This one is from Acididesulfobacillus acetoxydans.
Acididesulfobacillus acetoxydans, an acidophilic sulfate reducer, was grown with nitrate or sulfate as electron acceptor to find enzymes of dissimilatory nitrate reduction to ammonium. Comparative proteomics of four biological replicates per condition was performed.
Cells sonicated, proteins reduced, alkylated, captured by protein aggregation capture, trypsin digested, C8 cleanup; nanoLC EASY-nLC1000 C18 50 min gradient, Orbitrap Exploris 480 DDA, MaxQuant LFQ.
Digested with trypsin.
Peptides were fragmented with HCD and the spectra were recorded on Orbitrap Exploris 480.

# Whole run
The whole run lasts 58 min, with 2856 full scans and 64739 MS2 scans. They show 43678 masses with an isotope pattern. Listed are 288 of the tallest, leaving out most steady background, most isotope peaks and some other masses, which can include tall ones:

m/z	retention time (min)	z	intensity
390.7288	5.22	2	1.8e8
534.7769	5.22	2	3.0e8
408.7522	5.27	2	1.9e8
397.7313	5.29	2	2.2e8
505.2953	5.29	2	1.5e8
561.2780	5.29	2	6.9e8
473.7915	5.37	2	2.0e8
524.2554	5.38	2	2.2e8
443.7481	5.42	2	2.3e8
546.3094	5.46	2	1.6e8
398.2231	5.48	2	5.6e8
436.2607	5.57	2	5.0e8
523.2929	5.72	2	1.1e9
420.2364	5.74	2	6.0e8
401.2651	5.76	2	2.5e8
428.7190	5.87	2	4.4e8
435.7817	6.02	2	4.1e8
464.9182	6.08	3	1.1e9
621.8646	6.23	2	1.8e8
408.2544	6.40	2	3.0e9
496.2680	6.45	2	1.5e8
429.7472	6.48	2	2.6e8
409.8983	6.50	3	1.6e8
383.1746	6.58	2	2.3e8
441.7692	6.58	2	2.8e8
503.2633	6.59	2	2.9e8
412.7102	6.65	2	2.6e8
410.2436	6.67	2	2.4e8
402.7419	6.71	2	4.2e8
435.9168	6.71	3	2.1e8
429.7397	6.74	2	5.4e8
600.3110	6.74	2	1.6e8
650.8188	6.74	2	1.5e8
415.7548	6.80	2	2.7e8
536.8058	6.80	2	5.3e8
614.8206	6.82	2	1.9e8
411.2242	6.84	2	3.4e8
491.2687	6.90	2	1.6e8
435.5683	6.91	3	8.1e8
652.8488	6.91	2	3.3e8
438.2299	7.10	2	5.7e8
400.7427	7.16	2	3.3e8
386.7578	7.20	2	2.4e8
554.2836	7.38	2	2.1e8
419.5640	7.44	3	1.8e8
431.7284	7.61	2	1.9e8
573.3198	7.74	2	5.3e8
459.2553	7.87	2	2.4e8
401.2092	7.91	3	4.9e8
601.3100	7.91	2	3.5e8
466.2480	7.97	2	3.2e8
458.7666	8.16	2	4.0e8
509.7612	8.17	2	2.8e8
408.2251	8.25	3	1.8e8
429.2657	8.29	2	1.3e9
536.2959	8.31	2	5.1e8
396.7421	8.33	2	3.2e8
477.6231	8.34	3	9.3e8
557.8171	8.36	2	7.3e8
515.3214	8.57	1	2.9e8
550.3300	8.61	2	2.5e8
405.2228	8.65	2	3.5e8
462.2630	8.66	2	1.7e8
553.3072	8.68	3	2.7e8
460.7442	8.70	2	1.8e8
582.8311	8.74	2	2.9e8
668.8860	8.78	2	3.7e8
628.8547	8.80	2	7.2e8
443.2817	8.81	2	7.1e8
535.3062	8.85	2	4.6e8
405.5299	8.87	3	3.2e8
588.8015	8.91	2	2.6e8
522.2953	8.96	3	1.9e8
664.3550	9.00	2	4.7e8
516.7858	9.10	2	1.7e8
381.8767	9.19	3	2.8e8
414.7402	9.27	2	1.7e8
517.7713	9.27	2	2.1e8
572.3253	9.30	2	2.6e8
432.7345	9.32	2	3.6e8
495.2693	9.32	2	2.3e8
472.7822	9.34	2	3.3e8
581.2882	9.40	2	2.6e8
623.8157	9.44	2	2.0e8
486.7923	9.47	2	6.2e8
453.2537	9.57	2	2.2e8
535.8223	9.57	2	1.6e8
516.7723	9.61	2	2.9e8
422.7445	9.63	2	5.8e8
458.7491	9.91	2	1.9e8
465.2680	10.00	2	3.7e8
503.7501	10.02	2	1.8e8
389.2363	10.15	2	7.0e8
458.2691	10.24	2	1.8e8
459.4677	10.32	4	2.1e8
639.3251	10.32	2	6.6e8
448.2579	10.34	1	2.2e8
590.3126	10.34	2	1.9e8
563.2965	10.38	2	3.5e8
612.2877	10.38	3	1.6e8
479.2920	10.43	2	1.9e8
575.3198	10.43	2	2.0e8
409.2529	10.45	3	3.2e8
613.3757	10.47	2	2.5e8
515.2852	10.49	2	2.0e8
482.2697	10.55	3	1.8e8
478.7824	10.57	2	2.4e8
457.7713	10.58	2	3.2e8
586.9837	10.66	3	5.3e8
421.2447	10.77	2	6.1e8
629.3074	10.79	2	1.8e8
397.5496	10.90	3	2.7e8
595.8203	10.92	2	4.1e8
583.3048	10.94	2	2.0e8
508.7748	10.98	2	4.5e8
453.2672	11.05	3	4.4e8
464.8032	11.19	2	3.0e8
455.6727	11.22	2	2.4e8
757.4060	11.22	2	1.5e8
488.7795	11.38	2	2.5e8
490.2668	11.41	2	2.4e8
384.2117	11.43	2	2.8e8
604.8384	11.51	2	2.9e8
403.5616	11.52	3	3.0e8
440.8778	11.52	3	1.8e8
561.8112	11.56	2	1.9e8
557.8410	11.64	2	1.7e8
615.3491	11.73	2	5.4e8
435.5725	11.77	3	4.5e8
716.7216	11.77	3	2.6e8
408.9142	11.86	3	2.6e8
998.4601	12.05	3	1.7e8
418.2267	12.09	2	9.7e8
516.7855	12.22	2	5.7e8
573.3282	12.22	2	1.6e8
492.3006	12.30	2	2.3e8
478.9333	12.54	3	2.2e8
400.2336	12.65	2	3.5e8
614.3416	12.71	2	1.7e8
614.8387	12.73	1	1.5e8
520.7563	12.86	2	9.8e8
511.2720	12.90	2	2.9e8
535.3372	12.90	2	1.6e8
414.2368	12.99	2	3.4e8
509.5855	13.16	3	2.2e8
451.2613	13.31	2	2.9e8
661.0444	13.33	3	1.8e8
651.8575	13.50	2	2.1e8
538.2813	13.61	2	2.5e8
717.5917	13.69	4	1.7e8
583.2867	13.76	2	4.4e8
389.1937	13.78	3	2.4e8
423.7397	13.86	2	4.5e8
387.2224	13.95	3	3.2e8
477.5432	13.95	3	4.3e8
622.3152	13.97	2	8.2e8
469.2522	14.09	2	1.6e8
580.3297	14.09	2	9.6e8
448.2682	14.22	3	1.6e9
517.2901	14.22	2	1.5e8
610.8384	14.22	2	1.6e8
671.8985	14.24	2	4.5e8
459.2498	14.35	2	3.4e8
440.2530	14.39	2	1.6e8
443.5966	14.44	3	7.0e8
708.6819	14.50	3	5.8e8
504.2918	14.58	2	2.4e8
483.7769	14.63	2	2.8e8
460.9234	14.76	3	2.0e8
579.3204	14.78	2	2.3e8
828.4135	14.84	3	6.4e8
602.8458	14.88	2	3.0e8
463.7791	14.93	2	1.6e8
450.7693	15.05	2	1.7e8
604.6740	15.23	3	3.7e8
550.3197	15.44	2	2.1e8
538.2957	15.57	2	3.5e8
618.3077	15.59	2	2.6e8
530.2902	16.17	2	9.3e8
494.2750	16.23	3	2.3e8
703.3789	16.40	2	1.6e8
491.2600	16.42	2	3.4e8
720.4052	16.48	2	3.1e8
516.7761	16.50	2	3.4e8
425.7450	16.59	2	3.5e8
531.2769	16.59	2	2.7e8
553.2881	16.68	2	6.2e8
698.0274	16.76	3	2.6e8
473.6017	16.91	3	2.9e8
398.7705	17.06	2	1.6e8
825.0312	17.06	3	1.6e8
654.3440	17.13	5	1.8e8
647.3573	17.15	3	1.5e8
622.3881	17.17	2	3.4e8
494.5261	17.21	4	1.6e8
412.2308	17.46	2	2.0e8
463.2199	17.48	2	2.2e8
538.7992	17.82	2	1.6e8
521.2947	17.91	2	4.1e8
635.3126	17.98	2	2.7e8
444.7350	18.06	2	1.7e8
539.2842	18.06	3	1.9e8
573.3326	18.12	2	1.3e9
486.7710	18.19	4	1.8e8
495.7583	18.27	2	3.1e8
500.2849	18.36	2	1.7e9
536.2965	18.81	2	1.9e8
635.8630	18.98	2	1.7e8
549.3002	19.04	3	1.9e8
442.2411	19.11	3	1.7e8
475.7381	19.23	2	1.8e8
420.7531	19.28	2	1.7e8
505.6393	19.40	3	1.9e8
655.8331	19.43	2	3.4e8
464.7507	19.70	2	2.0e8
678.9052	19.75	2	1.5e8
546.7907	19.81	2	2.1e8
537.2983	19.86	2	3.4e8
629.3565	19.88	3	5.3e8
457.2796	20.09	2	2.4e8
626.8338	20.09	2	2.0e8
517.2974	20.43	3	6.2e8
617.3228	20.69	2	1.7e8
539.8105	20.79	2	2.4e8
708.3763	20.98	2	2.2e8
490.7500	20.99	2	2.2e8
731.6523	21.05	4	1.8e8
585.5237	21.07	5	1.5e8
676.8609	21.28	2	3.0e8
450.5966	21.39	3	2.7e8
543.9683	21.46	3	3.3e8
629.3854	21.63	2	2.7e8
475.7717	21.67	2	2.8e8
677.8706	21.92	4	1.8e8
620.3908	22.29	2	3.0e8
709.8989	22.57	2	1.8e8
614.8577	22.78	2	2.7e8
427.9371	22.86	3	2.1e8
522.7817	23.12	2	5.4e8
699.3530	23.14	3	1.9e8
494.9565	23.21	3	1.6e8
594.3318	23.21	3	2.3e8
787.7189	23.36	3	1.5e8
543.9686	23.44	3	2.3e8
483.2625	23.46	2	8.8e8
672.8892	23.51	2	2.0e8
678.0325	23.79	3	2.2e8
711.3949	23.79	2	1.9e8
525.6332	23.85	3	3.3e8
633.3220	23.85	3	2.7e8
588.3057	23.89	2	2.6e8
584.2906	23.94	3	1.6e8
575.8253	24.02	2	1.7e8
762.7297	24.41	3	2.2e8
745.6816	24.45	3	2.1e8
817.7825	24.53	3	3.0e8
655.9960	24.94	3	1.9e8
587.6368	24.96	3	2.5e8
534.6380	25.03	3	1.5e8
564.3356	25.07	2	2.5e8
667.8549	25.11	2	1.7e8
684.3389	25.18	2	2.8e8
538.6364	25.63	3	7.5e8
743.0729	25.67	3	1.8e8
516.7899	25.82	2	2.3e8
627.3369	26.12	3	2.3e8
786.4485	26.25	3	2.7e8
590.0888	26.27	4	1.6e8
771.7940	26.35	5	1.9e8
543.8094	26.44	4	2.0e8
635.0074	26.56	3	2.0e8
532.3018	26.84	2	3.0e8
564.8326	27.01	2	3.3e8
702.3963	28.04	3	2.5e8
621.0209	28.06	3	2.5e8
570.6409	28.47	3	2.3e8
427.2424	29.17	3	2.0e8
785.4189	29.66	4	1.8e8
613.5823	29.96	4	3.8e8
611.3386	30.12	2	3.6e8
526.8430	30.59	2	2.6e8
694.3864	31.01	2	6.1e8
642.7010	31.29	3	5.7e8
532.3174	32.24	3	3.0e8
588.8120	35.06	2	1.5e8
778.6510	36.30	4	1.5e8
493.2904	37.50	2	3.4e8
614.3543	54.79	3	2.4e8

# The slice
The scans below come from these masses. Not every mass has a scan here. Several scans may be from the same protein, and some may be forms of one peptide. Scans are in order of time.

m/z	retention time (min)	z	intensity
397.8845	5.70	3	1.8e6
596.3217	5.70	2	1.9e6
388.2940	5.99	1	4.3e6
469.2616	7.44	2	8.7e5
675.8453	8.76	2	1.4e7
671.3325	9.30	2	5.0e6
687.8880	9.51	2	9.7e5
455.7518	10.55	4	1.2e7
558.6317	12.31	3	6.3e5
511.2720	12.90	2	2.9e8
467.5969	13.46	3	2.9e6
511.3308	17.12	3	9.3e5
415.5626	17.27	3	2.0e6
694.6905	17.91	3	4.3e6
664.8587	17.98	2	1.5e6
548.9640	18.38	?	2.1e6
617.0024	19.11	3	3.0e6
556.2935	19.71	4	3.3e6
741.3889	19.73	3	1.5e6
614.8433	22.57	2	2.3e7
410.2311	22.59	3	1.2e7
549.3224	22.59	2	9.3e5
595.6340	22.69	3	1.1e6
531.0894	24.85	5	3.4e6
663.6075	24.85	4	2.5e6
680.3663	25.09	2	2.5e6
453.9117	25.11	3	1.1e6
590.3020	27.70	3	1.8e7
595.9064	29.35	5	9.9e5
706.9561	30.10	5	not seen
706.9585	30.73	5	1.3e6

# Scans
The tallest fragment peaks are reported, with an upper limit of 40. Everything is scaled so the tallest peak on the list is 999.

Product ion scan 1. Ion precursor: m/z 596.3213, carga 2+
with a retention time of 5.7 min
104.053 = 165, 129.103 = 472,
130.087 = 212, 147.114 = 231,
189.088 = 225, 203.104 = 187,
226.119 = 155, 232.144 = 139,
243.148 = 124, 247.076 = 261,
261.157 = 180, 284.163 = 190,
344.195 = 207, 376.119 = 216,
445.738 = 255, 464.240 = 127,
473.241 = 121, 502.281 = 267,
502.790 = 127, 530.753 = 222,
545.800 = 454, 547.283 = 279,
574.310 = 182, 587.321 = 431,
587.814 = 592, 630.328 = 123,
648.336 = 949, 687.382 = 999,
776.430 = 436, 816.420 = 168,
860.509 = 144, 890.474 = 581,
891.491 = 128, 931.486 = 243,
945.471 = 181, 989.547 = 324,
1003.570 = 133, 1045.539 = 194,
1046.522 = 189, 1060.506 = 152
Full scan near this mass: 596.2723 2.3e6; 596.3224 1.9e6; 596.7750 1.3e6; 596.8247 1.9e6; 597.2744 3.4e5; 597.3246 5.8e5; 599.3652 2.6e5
Annotated peaks:
587.814 precursor-NH3²⁺
129.103 y1-H2O
545.800 y10²⁺
587.321 precursor-H2O²⁺
989.547 y9
931.486 b9
147.114 y1
130.087 y1-NH3
1045.539 b10
203.104 b2
261.157 y2
860.509 y8
243.148 y2-H2O
630.328 b6
Proposed sequence: TTEAARTSLNK - 0.98
Probable co-eluting peptide: MDEEPTKEGR/2 at m/z 596.27, with y2 232.144, b2 247.076, b3 376.119, y6 687.382, y8 945.471, y9 1060.506

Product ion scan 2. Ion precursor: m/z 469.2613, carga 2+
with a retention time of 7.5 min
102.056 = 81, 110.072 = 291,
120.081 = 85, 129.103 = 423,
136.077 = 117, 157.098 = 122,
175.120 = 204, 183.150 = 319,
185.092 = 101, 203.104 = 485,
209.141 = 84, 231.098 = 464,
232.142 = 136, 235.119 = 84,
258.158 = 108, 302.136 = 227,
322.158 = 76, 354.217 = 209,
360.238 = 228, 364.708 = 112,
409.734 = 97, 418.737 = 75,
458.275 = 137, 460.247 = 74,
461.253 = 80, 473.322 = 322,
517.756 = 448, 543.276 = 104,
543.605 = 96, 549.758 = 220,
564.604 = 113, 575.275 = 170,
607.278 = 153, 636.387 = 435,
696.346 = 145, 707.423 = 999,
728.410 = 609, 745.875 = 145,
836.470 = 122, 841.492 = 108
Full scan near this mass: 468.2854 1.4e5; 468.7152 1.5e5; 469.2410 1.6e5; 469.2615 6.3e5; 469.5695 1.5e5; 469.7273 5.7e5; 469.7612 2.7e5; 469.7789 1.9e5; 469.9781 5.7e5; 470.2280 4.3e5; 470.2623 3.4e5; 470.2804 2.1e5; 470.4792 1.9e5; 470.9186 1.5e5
Annotated peaks:
707.423 y6
203.104 a2
231.098 b2
636.387 y5
473.322 y4
360.238 y3
302.136 b3
354.217 y6²⁺
175.120 y1
232.142 y2
836.470 y7
136.077 imm(Y)
409.734 y7-H2O²⁺
102.056 imm(E)
418.737 y7²⁺
Proposed sequence: TEAYLKGR - 0.99

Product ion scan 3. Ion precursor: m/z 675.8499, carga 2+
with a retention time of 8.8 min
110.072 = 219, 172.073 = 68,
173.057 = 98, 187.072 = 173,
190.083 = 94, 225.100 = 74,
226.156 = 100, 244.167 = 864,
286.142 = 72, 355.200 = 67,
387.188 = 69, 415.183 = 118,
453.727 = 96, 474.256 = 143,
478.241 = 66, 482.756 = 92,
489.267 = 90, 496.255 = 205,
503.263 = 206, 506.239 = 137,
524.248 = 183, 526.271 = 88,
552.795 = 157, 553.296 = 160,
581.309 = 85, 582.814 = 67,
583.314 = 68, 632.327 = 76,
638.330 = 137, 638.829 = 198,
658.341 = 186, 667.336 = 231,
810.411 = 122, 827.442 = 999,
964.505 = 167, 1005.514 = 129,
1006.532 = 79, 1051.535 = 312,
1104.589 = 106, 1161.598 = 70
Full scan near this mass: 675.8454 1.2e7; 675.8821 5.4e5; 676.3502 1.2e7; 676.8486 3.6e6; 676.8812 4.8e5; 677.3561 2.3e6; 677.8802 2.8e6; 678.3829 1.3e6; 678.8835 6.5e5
Annotated peaks:
827.442 y8
1051.535 y10
667.336 precursor-NH3²⁺
110.072 imm(H)
503.263 b9²⁺
496.255 a5
638.829 y12-NH3²⁺
524.248 b5
187.072 b2
964.505 y9
553.296 b10²⁺ 13C
552.795 b10²⁺
638.330 b12²⁺
506.239 b5-H2O
1005.514 b9
810.411 y8-NH3
1104.589 b10
173.057 y2-NH3
453.727 b8²⁺
190.083 y2
482.756 y9²⁺
526.271 y10²⁺
581.309 b11²⁺
225.100 int SH
1161.598 b11
387.188 b4
172.073 y2-H2O
583.314 y11²⁺ 13C
582.814 y11²⁺
Proposed sequence: GEISHPREVVGNG - 0.99

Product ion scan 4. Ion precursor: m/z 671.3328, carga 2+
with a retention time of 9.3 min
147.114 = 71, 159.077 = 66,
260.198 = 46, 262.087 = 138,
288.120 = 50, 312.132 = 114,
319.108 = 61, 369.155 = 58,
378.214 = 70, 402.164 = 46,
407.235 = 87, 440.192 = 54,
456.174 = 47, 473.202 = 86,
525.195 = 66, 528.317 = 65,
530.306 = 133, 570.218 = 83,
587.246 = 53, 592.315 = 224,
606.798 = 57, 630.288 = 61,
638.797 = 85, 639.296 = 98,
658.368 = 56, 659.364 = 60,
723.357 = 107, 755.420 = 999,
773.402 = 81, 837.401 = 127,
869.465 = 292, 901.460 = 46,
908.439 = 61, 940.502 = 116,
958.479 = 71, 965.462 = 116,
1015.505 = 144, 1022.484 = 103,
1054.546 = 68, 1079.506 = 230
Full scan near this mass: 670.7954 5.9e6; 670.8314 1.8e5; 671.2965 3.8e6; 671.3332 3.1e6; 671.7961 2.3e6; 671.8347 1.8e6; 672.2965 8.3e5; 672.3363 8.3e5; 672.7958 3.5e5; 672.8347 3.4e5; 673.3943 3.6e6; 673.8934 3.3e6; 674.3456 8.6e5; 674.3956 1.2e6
Annotated peaks:
755.420 y7
869.465 y8
530.306 y5
940.502 y9
473.202 b5
570.218 b6-NH3
378.214 y7²⁺
1054.546 y10
159.077 b2
658.368 y6
587.246 b6
288.120 b3
456.174 b5-NH3
402.164 b4
Proposed sequence: TGENANPQGALNR - 0.99
Probable co-eluting peptide: GGM[Oxidation]GGGANMGQM[Oxidation]LK/2 at m/z 670.80, with y1 147.114, y2 260.198, b3 262.087, b4 319.108, y3 407.235, y5 592.315, y6 723.357, y7 837.401, y8 908.439, y9 965.462, y10 1022.484, y11 1079.506

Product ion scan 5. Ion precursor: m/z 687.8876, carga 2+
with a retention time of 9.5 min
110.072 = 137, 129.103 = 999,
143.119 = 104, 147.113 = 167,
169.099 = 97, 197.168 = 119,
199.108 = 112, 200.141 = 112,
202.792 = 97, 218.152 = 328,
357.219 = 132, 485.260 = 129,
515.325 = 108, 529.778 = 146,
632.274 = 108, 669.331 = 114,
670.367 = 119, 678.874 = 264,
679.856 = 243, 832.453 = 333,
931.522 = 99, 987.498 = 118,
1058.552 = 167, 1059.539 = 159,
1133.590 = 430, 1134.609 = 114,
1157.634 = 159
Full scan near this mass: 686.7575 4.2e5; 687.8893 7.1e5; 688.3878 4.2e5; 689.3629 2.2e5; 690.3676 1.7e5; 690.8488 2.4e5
Annotated peaks:
129.103 y1-H2O
1133.590 y12
832.453 y9
218.152 y2
678.874 precursor-H2O²⁺
1058.552 b11
147.113 y1
1157.634 b12
529.778 b11²⁺
357.219 b3
485.260 b10-H2O²⁺
987.498 b10
200.141 y2-H2O
931.522 y10
Proposed sequence: KLDSVGNTTAAVAK - 0.99

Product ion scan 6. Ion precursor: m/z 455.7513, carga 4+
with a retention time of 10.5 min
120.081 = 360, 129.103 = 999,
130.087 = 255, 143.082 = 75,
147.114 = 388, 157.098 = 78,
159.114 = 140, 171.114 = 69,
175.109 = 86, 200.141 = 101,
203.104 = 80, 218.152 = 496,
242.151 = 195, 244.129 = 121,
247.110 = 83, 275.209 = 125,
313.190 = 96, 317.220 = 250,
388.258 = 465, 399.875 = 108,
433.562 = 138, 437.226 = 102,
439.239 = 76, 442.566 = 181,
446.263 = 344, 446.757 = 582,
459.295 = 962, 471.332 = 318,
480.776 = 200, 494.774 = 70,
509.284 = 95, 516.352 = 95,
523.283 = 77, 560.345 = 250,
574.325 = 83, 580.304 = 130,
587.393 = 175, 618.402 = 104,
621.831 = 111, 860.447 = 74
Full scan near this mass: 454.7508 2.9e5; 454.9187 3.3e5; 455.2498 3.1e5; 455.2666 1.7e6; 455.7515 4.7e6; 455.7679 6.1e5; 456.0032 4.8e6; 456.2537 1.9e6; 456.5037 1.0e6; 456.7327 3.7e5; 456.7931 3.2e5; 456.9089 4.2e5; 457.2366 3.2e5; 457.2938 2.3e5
Annotated peaks:
129.103 y1-H2O
459.295 y5
218.152 y2
388.258 y4
147.114 y1
130.087 y1-NH3
317.220 y3
560.345 y6
242.151 int AAV
159.114 y3²⁺
580.304 b11²⁺
244.129 int DK
200.141 y2-H2O
313.190 b3-H2O
175.109 int TT-CO
574.325 b5
203.104 int TT
157.098 b3-H2O²⁺
523.283 b10²⁺
143.082 int AA
494.774 b9²⁺
171.114 int AV
Proposed sequence: KTTDKLDSVGNTTAAVAK - 0.99

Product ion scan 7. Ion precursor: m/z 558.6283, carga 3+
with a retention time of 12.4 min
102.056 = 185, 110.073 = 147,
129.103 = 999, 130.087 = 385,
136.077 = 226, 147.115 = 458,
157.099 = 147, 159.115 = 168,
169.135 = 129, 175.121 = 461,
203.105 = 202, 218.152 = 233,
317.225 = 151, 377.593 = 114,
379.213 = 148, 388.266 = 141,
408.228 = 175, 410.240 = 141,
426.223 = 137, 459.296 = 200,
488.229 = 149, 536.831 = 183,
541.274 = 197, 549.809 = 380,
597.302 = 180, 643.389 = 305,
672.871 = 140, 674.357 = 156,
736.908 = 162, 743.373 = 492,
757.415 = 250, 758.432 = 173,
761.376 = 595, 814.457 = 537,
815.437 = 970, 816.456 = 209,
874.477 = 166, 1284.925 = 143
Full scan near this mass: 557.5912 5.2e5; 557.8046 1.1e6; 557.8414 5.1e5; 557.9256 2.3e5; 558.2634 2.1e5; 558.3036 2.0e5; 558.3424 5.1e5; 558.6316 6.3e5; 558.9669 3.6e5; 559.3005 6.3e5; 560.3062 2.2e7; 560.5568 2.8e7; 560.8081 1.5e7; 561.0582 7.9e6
Annotated peaks:
129.103 y1-H2O
761.376 b7
814.457 y9
743.373 b7-H2O
147.115 y1
130.087 y1-NH3
643.389 y7
757.415 y8
218.152 y2
203.105 b2
459.296 y5
159.115 y3²⁺
317.225 y3
379.213 y8²⁺
388.266 y4
Proposed sequence: TTDKLDSVGNT[Dehydrated]TAAVAK - 0.45 or TTDKLDSVGNTT[Dehydrated]AAVAK - 0.45
The site of the modification is ambiguous.

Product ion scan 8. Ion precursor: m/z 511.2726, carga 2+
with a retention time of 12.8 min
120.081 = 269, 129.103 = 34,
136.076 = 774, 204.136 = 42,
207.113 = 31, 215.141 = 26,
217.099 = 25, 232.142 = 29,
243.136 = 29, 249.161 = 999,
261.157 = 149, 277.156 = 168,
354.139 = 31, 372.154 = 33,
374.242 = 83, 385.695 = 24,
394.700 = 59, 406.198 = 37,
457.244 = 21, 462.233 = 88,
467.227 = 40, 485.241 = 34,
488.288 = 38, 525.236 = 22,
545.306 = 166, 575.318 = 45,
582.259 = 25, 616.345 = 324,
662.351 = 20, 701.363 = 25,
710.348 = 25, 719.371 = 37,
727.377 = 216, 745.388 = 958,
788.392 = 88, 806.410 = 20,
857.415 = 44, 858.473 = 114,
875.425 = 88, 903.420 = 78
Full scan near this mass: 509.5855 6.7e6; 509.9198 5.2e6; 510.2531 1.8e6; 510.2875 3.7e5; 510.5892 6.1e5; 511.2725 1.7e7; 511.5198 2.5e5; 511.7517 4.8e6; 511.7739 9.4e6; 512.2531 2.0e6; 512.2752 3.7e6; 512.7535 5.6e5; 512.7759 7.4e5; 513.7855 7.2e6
Annotated peaks:
249.161 a2
745.388 y8
136.076 imm(Y)
616.345 y7
727.377 y8-H2O
277.156 b2
545.306 y6
261.157 y3
858.473 y9
875.425 b9
374.242 y4
857.415 b9-H2O
204.136 y2
488.288 y5
406.198 b3
129.103 y1-H2O
372.154 int EAGN
243.136 int IE
215.141 int IE-CO
Proposed sequence: YIEAGNLGGK - 0.99

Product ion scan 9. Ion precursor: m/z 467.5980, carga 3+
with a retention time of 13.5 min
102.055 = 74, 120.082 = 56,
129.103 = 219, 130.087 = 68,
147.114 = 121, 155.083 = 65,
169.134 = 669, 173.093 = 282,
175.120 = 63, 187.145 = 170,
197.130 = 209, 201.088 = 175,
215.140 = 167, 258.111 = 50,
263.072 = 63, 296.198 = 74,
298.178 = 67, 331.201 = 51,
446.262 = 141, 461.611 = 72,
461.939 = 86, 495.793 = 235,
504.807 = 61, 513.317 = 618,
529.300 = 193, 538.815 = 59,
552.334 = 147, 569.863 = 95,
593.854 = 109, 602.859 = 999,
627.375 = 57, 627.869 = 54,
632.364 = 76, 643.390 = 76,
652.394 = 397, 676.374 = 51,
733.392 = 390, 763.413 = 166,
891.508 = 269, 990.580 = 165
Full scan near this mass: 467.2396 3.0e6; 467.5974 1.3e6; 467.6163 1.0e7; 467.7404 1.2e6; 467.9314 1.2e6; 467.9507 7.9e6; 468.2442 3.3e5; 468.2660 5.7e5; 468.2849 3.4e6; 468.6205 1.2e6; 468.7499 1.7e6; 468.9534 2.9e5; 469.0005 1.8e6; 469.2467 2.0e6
Annotated peaks:
513.317 y9²⁺
446.262 precursor-CH4SO³⁺
569.863 y10²⁺
102.055 imm(E)
263.072 b2
175.120 y1
504.807 y9-NH3²⁺
627.375 y11²⁺
Proposed sequence: M[Oxidation]DLPLGIKGERR - 0.90
Probable co-eluting peptide: PVTLVKERFPSK/3 at m/z 467.62, with y1 147.114, b2 197.130, b3 298.178, y3 331.201, y6 763.413, y7 891.508, y8 990.580

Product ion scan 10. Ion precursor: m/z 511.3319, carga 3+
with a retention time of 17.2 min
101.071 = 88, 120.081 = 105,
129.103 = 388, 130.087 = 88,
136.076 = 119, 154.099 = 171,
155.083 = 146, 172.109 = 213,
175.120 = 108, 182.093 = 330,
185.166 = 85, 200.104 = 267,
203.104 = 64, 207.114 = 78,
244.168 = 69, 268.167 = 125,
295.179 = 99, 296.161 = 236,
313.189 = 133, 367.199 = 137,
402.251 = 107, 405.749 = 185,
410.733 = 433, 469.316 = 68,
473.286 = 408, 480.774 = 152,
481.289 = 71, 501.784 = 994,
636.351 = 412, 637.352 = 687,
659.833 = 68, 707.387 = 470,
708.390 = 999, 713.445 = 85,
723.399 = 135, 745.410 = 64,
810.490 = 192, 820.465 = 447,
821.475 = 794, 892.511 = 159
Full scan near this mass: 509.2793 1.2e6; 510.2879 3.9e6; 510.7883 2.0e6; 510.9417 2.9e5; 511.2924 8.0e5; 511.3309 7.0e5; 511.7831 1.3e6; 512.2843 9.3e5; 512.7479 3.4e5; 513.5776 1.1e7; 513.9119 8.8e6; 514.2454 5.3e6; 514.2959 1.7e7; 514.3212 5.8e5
Annotated peaks:
129.103 y1-H2O
810.490 y7
405.749 y7²⁺
120.081 imm(F)
130.087 y1-NH3
713.445 y6
244.168 y2
469.316 y4
Proposed sequence: KLGPVKVPPFPKPK - 0.90
Probable co-eluting peptide: QAIAYALNR/2 at m/z 510.29, with y1 175.120, b2 200.104, b3 313.189, y3 402.251, y4 473.286, y5 636.351, y6 707.387

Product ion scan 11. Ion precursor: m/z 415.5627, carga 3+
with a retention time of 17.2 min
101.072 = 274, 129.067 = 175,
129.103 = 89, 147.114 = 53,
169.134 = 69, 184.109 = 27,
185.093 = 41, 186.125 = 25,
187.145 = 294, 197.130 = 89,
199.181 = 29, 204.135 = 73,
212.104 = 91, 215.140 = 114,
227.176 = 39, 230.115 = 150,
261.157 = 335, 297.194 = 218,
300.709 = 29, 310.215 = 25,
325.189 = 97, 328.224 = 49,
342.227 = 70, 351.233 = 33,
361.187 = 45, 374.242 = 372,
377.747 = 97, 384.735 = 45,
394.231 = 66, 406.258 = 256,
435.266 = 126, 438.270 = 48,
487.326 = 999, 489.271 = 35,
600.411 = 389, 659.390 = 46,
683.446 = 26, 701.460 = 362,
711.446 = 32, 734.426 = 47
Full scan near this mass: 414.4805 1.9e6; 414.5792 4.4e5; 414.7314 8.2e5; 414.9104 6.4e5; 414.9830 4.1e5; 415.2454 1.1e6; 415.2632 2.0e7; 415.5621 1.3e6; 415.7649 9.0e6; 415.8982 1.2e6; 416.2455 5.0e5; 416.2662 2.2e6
Annotated peaks:
435.266 y8²⁺
394.231 precursor-CH4SO³⁺
659.390 y6
361.187 y3
489.271 y4
Proposed sequence: M[Oxidation]DLPLGIKGER - 0.70 or something unlisted - 0.30
Probable co-eluting peptide: GATILLGGK/2 at m/z 415.26, with b2 129.067, y1 147.114, y2 204.135, b3 230.115, y3 261.157, y4 374.242, y5 487.326, y6 600.411, y7 701.460

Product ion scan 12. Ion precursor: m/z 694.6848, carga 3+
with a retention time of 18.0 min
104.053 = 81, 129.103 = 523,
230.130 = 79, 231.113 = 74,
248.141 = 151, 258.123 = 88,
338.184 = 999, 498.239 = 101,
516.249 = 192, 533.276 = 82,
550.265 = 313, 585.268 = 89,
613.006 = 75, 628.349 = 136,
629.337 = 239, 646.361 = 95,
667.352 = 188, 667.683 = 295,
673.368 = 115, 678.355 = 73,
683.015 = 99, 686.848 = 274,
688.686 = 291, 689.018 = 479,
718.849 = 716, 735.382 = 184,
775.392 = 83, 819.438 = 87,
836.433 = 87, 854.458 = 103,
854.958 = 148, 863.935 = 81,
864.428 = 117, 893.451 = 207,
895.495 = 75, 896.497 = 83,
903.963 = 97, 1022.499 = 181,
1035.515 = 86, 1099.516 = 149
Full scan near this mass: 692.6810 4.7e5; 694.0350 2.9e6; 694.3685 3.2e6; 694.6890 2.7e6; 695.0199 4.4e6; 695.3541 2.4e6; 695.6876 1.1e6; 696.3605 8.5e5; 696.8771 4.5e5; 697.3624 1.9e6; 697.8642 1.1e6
Annotated peaks:
338.184 y2
718.849 y13²⁺
689.018 precursor-H2O³⁺ 13C
550.265 y4
688.686 precursor-H2O³⁺
686.848 y13-CH4SO²⁺
629.337 b5-NH3
893.451 y8
516.249 b4-NH3
735.382 y6
1022.499 y9
248.141 a2
628.349 b5-H2O
864.428 b16-NH3²⁺
903.963 y16²⁺
646.361 b5
585.268 y10²⁺
258.123 b2-H2O
836.433 y7
775.392 y14²⁺
896.497 b8-NH3
533.276 b4
104.053 imm(M)
863.935 b16-H2O²⁺
678.355 y5
Proposed sequence: QFKEIPGIM[Oxidation]EGTGKPDYR - 0.99

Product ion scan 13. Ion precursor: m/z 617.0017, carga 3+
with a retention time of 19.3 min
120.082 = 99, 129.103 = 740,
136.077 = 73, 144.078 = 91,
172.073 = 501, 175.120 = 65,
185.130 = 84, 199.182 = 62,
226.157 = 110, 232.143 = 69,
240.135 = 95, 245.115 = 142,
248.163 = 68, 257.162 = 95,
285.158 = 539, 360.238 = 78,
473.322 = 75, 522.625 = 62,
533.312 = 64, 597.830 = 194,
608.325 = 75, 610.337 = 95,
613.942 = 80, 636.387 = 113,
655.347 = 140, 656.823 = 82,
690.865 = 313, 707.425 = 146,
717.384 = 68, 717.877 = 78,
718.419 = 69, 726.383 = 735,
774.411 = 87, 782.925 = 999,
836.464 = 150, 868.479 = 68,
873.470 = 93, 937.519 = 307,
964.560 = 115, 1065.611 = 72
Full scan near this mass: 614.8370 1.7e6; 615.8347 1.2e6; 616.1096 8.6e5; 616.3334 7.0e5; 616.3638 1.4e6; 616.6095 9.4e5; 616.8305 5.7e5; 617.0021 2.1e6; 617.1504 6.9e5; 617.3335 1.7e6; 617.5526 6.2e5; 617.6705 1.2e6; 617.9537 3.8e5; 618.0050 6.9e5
Against scan 2, this peptide measures about 911.48 Da heavier. Recurring here: scan 2's y1, y2, y3, y4, y5, y6 and y7.
Annotated peaks:
782.925 y14²⁺
726.383 y13²⁺
285.158 b3
172.073 b2
690.865 y12²⁺
937.519 y8
597.830 y10²⁺
836.464 y7
707.425 y6
655.347 b7
636.387 y5
257.162 a3
144.078 a2
774.411 y14-NH3²⁺
185.130 int IA
360.238 y3
473.322 y4
136.077 imm(Y)
1065.611 y9
232.143 y2
717.384 y13-H2O²⁺
175.120 y1
533.312 y9²⁺
Proposed sequence: NGIIAADEKTEAYLKGR - 0.99

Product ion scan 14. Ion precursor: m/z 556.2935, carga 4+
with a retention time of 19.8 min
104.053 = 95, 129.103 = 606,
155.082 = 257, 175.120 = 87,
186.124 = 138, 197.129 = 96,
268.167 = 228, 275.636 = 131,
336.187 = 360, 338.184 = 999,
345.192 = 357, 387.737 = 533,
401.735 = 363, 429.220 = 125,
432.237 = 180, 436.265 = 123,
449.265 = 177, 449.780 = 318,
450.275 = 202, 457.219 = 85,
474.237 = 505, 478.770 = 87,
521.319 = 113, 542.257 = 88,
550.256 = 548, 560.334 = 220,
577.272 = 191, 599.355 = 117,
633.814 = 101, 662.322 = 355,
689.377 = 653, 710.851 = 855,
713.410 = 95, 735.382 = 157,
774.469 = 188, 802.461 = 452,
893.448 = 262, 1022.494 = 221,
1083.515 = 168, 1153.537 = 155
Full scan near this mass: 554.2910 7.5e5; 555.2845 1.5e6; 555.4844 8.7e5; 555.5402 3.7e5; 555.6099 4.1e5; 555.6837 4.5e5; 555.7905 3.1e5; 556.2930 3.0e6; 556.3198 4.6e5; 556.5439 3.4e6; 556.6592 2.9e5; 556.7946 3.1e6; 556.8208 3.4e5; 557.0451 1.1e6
Relative to scan 12, this peptide measures about 140.11 Da heavier. Recurring here: that scan's y2, y6, y8 and y9.
Annotated peaks:
338.184 y2
710.851 y13²⁺
689.377 b5
474.237 y13³⁺
802.461 b6
401.735 b6²⁺
336.187 b5-H2O²⁺
345.192 b5²⁺
662.322 y12²⁺
893.448 y8
155.082 int PG
268.167 int IPG
1022.494 y9
560.334 b4
577.272 y10²⁺
774.469 a6
432.237 b3
735.382 y6
1153.537 y10
186.124 int GK
275.636 y4²⁺
633.814 y11²⁺
104.053 imm(M)
478.770 b8²⁺
175.120 y1
Proposed sequence: RQFKEIPGIMEGTGKPDYR - 0.99

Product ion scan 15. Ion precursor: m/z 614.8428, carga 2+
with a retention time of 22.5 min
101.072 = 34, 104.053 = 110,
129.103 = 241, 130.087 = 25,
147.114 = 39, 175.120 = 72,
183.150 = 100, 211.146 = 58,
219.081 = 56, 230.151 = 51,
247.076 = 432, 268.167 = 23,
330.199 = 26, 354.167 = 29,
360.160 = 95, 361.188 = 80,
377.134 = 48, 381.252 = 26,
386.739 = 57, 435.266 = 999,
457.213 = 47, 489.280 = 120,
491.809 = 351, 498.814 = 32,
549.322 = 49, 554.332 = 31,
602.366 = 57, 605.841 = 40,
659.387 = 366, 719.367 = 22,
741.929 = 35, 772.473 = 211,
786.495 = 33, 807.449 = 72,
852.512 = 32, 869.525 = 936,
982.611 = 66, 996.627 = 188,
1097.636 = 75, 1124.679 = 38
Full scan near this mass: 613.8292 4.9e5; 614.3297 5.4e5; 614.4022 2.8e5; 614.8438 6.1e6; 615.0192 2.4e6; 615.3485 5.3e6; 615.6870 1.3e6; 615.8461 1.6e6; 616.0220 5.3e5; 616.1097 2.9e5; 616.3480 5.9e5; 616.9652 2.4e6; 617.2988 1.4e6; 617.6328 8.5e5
Annotated peaks:
435.266 y8²⁺
869.525 y8
247.076 b2
659.387 y6
491.809 y9²⁺
772.473 y7
489.280 y4
104.053 imm(M)
183.150 int LP-CO
360.160 b3
361.188 y3
1097.636 y10
175.120 y1
982.611 y9
211.146 int LP
386.739 y7²⁺
602.366 y5
219.081 a2
549.322 y10²⁺
457.213 b4
605.841 precursor-H2O²⁺
381.252 int LPLG
330.199 y6²⁺
268.167 int PLG
Proposed sequence: MDLPLGIKGER - 0.99

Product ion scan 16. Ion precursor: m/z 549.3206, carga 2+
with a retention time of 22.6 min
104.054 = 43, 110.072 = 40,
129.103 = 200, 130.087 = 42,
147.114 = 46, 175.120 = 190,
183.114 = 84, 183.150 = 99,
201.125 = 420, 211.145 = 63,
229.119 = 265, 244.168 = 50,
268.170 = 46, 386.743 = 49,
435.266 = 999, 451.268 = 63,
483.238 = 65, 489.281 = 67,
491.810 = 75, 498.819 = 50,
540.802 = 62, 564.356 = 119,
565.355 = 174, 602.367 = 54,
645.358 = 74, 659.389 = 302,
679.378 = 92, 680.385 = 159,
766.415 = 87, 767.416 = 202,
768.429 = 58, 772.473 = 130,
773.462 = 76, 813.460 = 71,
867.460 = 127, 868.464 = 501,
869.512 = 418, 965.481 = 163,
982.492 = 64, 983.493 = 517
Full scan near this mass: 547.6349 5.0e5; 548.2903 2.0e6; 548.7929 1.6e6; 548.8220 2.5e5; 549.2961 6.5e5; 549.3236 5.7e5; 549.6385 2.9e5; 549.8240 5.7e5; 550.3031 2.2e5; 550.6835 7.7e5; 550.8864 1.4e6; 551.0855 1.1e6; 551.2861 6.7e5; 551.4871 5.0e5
Relative to scan 15, this peptide measures about 131.04 Da lighter. Shared peaks include that scan's y1, y4, y5, y6, y7, y7²⁺, y8²⁺ and y9²⁺. Shifted by that mass: scan 15's b3 to 229.119 (b2 here).
Annotated peaks:
435.266 y8²⁺
201.125 a2
659.389 y6
229.119 b2
175.120 y1
772.473 y7
183.150 int LP-CO
491.810 y9²⁺
489.281 y4
211.145 int LP
602.367 y5
386.743 y7²⁺
268.170 int PLG
Proposed sequence: DLPLGIKGER - 0.99
Probable co-eluting peptide: IDTSDIYIR/2 at m/z 548.29, with y3 451.268, y4 564.356, y5 679.378, y6 766.415, y7 867.460, y8 982.492

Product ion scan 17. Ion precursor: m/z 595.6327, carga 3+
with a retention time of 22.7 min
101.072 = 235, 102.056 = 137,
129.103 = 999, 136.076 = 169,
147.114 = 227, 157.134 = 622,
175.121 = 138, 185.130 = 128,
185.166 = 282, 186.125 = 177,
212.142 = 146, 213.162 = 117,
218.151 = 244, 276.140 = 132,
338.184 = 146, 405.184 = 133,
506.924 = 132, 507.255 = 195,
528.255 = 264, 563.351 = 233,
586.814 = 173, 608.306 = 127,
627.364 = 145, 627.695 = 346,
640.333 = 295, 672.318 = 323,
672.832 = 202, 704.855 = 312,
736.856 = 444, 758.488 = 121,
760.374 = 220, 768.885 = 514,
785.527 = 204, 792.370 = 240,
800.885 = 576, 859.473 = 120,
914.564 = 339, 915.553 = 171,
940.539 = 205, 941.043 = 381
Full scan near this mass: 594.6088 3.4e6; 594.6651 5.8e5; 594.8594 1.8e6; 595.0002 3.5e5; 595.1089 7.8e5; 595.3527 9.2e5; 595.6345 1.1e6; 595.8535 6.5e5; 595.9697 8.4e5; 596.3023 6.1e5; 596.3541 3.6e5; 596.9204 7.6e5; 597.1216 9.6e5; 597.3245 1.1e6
Annotated peaks:
157.134 a2
800.885 y13²⁺
768.885 y13-CH4SO²⁺
736.856 y12²⁺
704.855 y12-CH4SO²⁺
792.370 y13-NH3²⁺
101.072 imm(Q)
136.076 imm(Y)
338.184 y2
175.121 y1
102.056 imm(E)
185.130 b2
608.306 y9²⁺
Proposed sequence: AIQEGAM[Oxidation]AFLNREYR - 0.90

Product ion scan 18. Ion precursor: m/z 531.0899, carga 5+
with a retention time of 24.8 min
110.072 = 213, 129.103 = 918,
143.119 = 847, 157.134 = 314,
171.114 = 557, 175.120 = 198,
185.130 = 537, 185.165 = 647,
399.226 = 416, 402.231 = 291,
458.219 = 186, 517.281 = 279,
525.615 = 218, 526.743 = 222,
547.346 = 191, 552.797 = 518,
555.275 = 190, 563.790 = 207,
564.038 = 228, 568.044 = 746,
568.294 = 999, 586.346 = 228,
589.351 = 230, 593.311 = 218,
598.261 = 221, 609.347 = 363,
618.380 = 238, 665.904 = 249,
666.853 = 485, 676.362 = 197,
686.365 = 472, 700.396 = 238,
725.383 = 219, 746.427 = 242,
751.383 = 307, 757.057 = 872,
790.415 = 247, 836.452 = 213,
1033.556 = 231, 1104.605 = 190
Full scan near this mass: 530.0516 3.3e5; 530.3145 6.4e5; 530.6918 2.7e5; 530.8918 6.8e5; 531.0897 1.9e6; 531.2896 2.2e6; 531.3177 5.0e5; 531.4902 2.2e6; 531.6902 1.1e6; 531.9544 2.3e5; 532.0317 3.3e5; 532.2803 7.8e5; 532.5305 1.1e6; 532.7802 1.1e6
Annotated peaks:
757.057 y20³⁺
143.119 a2
171.114 b2
185.130 int AL
552.797 y10²⁺
666.853 y12²⁺
686.365 y18³⁺
609.347 y11²⁺
157.134 int AL-CO
517.281 y9²⁺
746.427 y6
618.380 y5
1033.556 y9
525.615 y14³⁺
836.452 y15²⁺
110.072 imm(H)
175.120 y1
547.346 y4
1104.605 y10
Proposed sequence: VALVPDHFTPNKDIASAEQAKLMR - 0.99

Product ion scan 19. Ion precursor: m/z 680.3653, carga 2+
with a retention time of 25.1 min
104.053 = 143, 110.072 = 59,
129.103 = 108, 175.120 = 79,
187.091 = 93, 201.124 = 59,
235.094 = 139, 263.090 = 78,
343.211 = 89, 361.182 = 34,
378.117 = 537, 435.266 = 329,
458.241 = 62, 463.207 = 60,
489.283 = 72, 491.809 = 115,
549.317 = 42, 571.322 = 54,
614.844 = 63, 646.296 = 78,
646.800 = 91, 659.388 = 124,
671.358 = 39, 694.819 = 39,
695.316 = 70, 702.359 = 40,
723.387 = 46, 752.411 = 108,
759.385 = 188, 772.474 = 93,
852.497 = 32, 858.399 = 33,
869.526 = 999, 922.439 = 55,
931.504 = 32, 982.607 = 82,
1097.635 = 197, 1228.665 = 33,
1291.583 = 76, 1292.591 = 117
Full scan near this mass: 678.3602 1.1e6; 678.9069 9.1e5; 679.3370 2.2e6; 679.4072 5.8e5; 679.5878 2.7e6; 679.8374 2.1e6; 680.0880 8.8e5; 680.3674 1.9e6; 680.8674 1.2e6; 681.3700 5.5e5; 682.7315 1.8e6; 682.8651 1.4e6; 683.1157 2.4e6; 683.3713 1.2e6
Against scan 15, the neutral mass is about 131.05 Da heavier. The peaks in common include that scan's y6, y7, y8, y8²⁺, y9, y9²⁺, y10 and y10²⁺. Moved by the same mass: scan 15's b2 to 378.117 (b3 here).
Annotated peaks:
869.526 y8
378.117 b3
435.266 y8²⁺
1097.635 y10
104.053 imm(M)
235.094 a2
659.388 y6
491.809 y9²⁺
772.474 y7
982.607 y9
175.120 y1
263.090 b2
489.283 y4
614.844 y11²⁺
549.317 y10²⁺
671.358 precursor-H2O²⁺
361.182 y3
852.497 y8-NH3
Proposed sequence: MMDLPLGIKGER - 0.99
Probable co-eluting peptide: TRIHDTEHWDPPATGAGIGMIDAPR/4 at m/z 679.34, with y3 343.211, y4 458.241, y5 571.322, y7 759.385, b10 1291.583

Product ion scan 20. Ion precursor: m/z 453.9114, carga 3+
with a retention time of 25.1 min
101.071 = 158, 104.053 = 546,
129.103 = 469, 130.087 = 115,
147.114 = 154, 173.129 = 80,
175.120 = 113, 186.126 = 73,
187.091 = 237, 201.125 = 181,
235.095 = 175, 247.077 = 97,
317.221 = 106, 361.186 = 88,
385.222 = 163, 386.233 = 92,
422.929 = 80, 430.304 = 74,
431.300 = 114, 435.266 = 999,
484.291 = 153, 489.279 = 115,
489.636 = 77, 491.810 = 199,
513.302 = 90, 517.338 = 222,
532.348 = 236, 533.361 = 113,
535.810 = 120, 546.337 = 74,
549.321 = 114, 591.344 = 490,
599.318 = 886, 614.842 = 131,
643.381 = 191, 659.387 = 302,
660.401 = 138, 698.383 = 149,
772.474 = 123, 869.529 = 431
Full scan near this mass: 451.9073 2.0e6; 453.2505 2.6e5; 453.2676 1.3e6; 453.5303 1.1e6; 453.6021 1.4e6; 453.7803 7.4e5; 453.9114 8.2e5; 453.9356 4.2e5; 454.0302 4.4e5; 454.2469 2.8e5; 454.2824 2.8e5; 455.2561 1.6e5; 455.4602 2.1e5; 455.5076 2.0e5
Same neutral mass as scan 19, at another charge and at about the same time. Shared peaks include scan 19's y4, y6, y7, y8, y8²⁺, y9²⁺, y10²⁺ and y11²⁺.
Annotated peaks:
435.266 y8²⁺
104.053 imm(M)
869.529 y8
659.387 y6
491.810 y9²⁺
235.095 a2
614.842 y11²⁺
772.474 y7
489.279 y4
549.321 y10²⁺
175.120 y1
361.186 y3
Proposed sequence: MMDLPLGIKGER - 0.99
Probable co-eluting peptide: RIDVDVQTGKVK/3 at m/z 453.27, with y1 147.114, b3 385.222, y4 431.300, b4 484.291, y5 532.348, b5 599.318, b6 698.383

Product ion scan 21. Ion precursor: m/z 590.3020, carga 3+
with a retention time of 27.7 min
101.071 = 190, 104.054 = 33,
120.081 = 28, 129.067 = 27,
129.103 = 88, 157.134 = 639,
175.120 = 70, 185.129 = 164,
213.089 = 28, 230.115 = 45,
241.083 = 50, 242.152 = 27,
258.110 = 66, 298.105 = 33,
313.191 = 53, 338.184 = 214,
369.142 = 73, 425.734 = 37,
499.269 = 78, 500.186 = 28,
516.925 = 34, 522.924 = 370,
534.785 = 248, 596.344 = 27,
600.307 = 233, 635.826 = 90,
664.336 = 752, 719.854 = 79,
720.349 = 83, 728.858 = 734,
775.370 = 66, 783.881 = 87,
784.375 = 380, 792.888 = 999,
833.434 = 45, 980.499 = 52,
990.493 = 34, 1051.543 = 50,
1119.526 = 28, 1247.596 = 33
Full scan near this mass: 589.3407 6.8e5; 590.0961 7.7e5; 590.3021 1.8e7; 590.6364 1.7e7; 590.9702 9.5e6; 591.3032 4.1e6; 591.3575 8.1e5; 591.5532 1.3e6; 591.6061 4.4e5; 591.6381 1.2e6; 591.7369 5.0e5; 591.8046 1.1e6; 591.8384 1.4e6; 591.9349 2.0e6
Compared with scan 17, the neutral mass is about 15.99 Da lighter. The peaks in common include scan 17's b2, y1 and y2. Shifted by that mass, divided by the ion's charge: scan 17's y9²⁺ to 600.307, y12²⁺ to 728.858, y13²⁺ to 792.888.
Annotated peaks:
792.888 y13²⁺
664.336 y11²⁺
728.858 y12²⁺
157.134 a2
784.375 y13-NH3²⁺
534.785 y8²⁺
600.307 y9²⁺
338.184 y2
101.071 imm(Q)
185.129 b2
635.826 y10²⁺
783.881 y13-H2O²⁺
720.349 y5-NH3
719.854 y12-H2O²⁺
499.269 y7²⁺
175.120 y1
258.110 int QE
313.191 b3
980.499 y7-NH3
1051.543 y8-NH3
833.434 y6-NH3
230.115 int QE-CO
425.734 y6²⁺
104.054 imm(M)
120.081 imm(F)
129.067 int GA
242.152 int IQ
Proposed sequence: AIQEGAMAFLNREYR - 0.99

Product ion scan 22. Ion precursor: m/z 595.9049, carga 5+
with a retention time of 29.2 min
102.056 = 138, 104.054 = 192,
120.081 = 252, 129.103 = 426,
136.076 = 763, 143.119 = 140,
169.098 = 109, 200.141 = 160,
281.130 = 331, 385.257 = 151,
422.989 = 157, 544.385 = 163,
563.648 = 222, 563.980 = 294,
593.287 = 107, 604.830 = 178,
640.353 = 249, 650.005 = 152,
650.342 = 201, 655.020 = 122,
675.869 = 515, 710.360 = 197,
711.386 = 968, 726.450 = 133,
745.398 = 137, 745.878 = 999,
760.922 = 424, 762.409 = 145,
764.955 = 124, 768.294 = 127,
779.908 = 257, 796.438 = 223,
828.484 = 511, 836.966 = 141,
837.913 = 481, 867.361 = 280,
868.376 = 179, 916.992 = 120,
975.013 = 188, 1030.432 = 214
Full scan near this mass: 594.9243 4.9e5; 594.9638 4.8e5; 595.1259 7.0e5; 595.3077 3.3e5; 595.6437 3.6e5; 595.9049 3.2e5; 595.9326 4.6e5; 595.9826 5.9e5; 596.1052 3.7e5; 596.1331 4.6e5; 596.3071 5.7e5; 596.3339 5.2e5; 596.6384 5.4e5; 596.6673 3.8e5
Annotated peaks:
711.386 y14²⁺
136.076 imm(Y)
675.869 y13²⁺
760.922 y15²⁺
563.980 y17³⁺ 13C
867.361 b8
640.353 y12²⁺
796.438 y16²⁺
563.648 y17³⁺
1030.432 b9
104.054 imm(M)
604.830 y11²⁺
102.056 imm(E)
768.294 b7
916.992 y19²⁺
169.098 int PA
Proposed sequence: MGHPESEVYLSGPAVAAASAVRGEISHPR - 0.90

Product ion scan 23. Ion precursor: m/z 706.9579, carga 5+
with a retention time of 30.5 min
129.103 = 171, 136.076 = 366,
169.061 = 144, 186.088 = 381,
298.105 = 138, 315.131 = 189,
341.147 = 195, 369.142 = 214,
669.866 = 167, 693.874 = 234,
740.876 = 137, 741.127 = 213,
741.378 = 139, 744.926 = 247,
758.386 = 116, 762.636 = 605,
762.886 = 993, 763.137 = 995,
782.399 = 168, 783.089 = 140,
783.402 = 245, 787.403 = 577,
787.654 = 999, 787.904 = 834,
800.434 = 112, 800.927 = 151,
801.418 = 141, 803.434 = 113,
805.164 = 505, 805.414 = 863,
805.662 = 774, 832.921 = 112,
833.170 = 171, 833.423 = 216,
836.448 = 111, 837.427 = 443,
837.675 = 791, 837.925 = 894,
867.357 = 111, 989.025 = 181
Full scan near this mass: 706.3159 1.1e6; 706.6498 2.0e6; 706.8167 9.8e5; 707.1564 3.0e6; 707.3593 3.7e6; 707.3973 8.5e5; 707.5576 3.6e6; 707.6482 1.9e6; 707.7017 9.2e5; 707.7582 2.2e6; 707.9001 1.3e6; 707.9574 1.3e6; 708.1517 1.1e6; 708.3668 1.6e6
Annotated peaks:
136.076 imm(Y)
989.025 y20²⁺
803.434 y15²⁺
867.357 b8
Proposed sequence: MGHPESEVYLSGPAVAAASAVRGEISHPREVVGNG - 0.60 or something unlisted - 0.40

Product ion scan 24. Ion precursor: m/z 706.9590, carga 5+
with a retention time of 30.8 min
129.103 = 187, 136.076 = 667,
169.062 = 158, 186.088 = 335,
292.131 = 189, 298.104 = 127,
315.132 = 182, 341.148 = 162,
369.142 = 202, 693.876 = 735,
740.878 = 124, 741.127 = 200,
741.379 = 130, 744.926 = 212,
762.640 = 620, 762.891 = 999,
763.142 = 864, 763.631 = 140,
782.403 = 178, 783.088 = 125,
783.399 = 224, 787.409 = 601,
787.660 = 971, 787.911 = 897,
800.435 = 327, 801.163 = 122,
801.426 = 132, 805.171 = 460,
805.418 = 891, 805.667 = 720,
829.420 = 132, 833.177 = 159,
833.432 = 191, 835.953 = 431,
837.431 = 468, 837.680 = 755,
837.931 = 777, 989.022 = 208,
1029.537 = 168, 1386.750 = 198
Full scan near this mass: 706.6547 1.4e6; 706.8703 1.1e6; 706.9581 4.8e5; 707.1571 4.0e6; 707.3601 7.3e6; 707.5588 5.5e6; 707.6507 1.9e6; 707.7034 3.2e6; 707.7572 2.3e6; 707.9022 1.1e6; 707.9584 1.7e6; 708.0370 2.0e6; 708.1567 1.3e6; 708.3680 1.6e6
Annotated peaks:
136.076 imm(Y)
989.022 y20²⁺
1029.537 y21-H2O²⁺
Proposed sequence: MGHPESEVYLSGPAVAAASAVRGEISHPREVVGNG - 0.60 or something unlisted - 0.40

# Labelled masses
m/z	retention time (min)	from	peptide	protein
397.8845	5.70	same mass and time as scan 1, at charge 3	TTEAARTSLNK	hppA
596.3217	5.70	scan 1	TTEAARTSLNK	hppA
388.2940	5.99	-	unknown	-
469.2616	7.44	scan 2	TEAYLKGR	leuC
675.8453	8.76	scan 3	GEISHPREVVGNG	leuC
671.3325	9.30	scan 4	TGENANPQGALNR	hppA
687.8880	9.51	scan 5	KLDSVGNTTAAVAK	hppA
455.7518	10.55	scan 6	KTTDKLDSVGNTTAAVAK	hppA
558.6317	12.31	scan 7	TTDKLDSVGNT[Dehydrated]TAAVAK (site uncertain)	hppA
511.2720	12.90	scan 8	YIEAGNLGGK	hppA
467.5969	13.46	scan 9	M[Oxidation]DLPLGIKGERR	Thioesterase superfamily (A0A8S0VWN6)
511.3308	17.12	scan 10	KLGPVKVPPFPKPK	Molybdopterin oxidoreductase Fe4S4 domain protein (A0A8S0WQ91)
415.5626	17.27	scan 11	M[Oxidation]DLPLGIKGER (uncertain)	Thioesterase superfamily (A0A8S0VWN6), if the peptide is right
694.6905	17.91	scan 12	QFKEIPGIM[Oxidation]EGTGKPDYR	hppA
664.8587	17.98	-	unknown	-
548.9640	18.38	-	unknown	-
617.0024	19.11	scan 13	NGIIAADEKTEAYLKGR	leuC
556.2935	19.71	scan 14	RQFKEIPGIMEGTGKPDYR	hppA
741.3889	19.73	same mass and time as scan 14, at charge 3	RQFKEIPGIMEGTGKPDYR	hppA
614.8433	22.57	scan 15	MDLPLGIKGER	Thioesterase superfamily (A0A8S0VWN6)
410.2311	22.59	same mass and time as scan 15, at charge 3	MDLPLGIKGER	Thioesterase superfamily (A0A8S0VWN6)
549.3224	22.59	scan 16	DLPLGIKGER	Thioesterase superfamily (A0A8S0VWN6)
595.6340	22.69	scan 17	AIQEGAM[Oxidation]AFLNREYR	hppA
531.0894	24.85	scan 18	VALVPDHFTPNKDIASAEQAKLMR	leuC
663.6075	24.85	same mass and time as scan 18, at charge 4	VALVPDHFTPNKDIASAEQAKLMR	leuC
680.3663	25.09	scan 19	MMDLPLGIKGER	Thioesterase superfamily (A0A8S0VWN6)
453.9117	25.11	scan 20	MMDLPLGIKGER	Thioesterase superfamily (A0A8S0VWN6)
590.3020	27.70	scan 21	AIQEGAMAFLNREYR	hppA
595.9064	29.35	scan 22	MGHPESEVYLSGPAVAAASAVRGEISHPR	leuC
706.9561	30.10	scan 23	MGHPESEVYLSGPAVAAASAVRGEISHPREVVGNG (uncertain)	leuC, if the peptide is right
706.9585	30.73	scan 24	MGHPESEVYLSGPAVAAASAVRGEISHPREVVGNG (uncertain)	leuC, if the peptide is right

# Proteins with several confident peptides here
- Scans 1, 4, 5, 6, 7, 8, 12, 14, 17 and 21: 9 peptides of Putative K(+)-stimulated pyrophosphate-energized sodium pump (hppA, A0A8S0VVN1). These scans cover residues 44-58, 108-118, 275-287, 444-461, 530-548 and 616-625 of its 670 residues.
- Scans 2, 3, 13, 18 and 22: 5 peptides of 3-isopropylmalate dehydratase large subunit (leuC, A0A8S0XXE3). These scans cover residues 60-83, 226-242 and 390-424 of its 424 residues. Scans 23 and 24 may belong here too.
- Scans 9, 15, 16, 19 and 20: 4 peptides of Thioesterase superfamily (DEACI_1716, A0A8S0VWN6). These scans cover residues 1-13 of its 132 residues. Scan 11 may belong here too.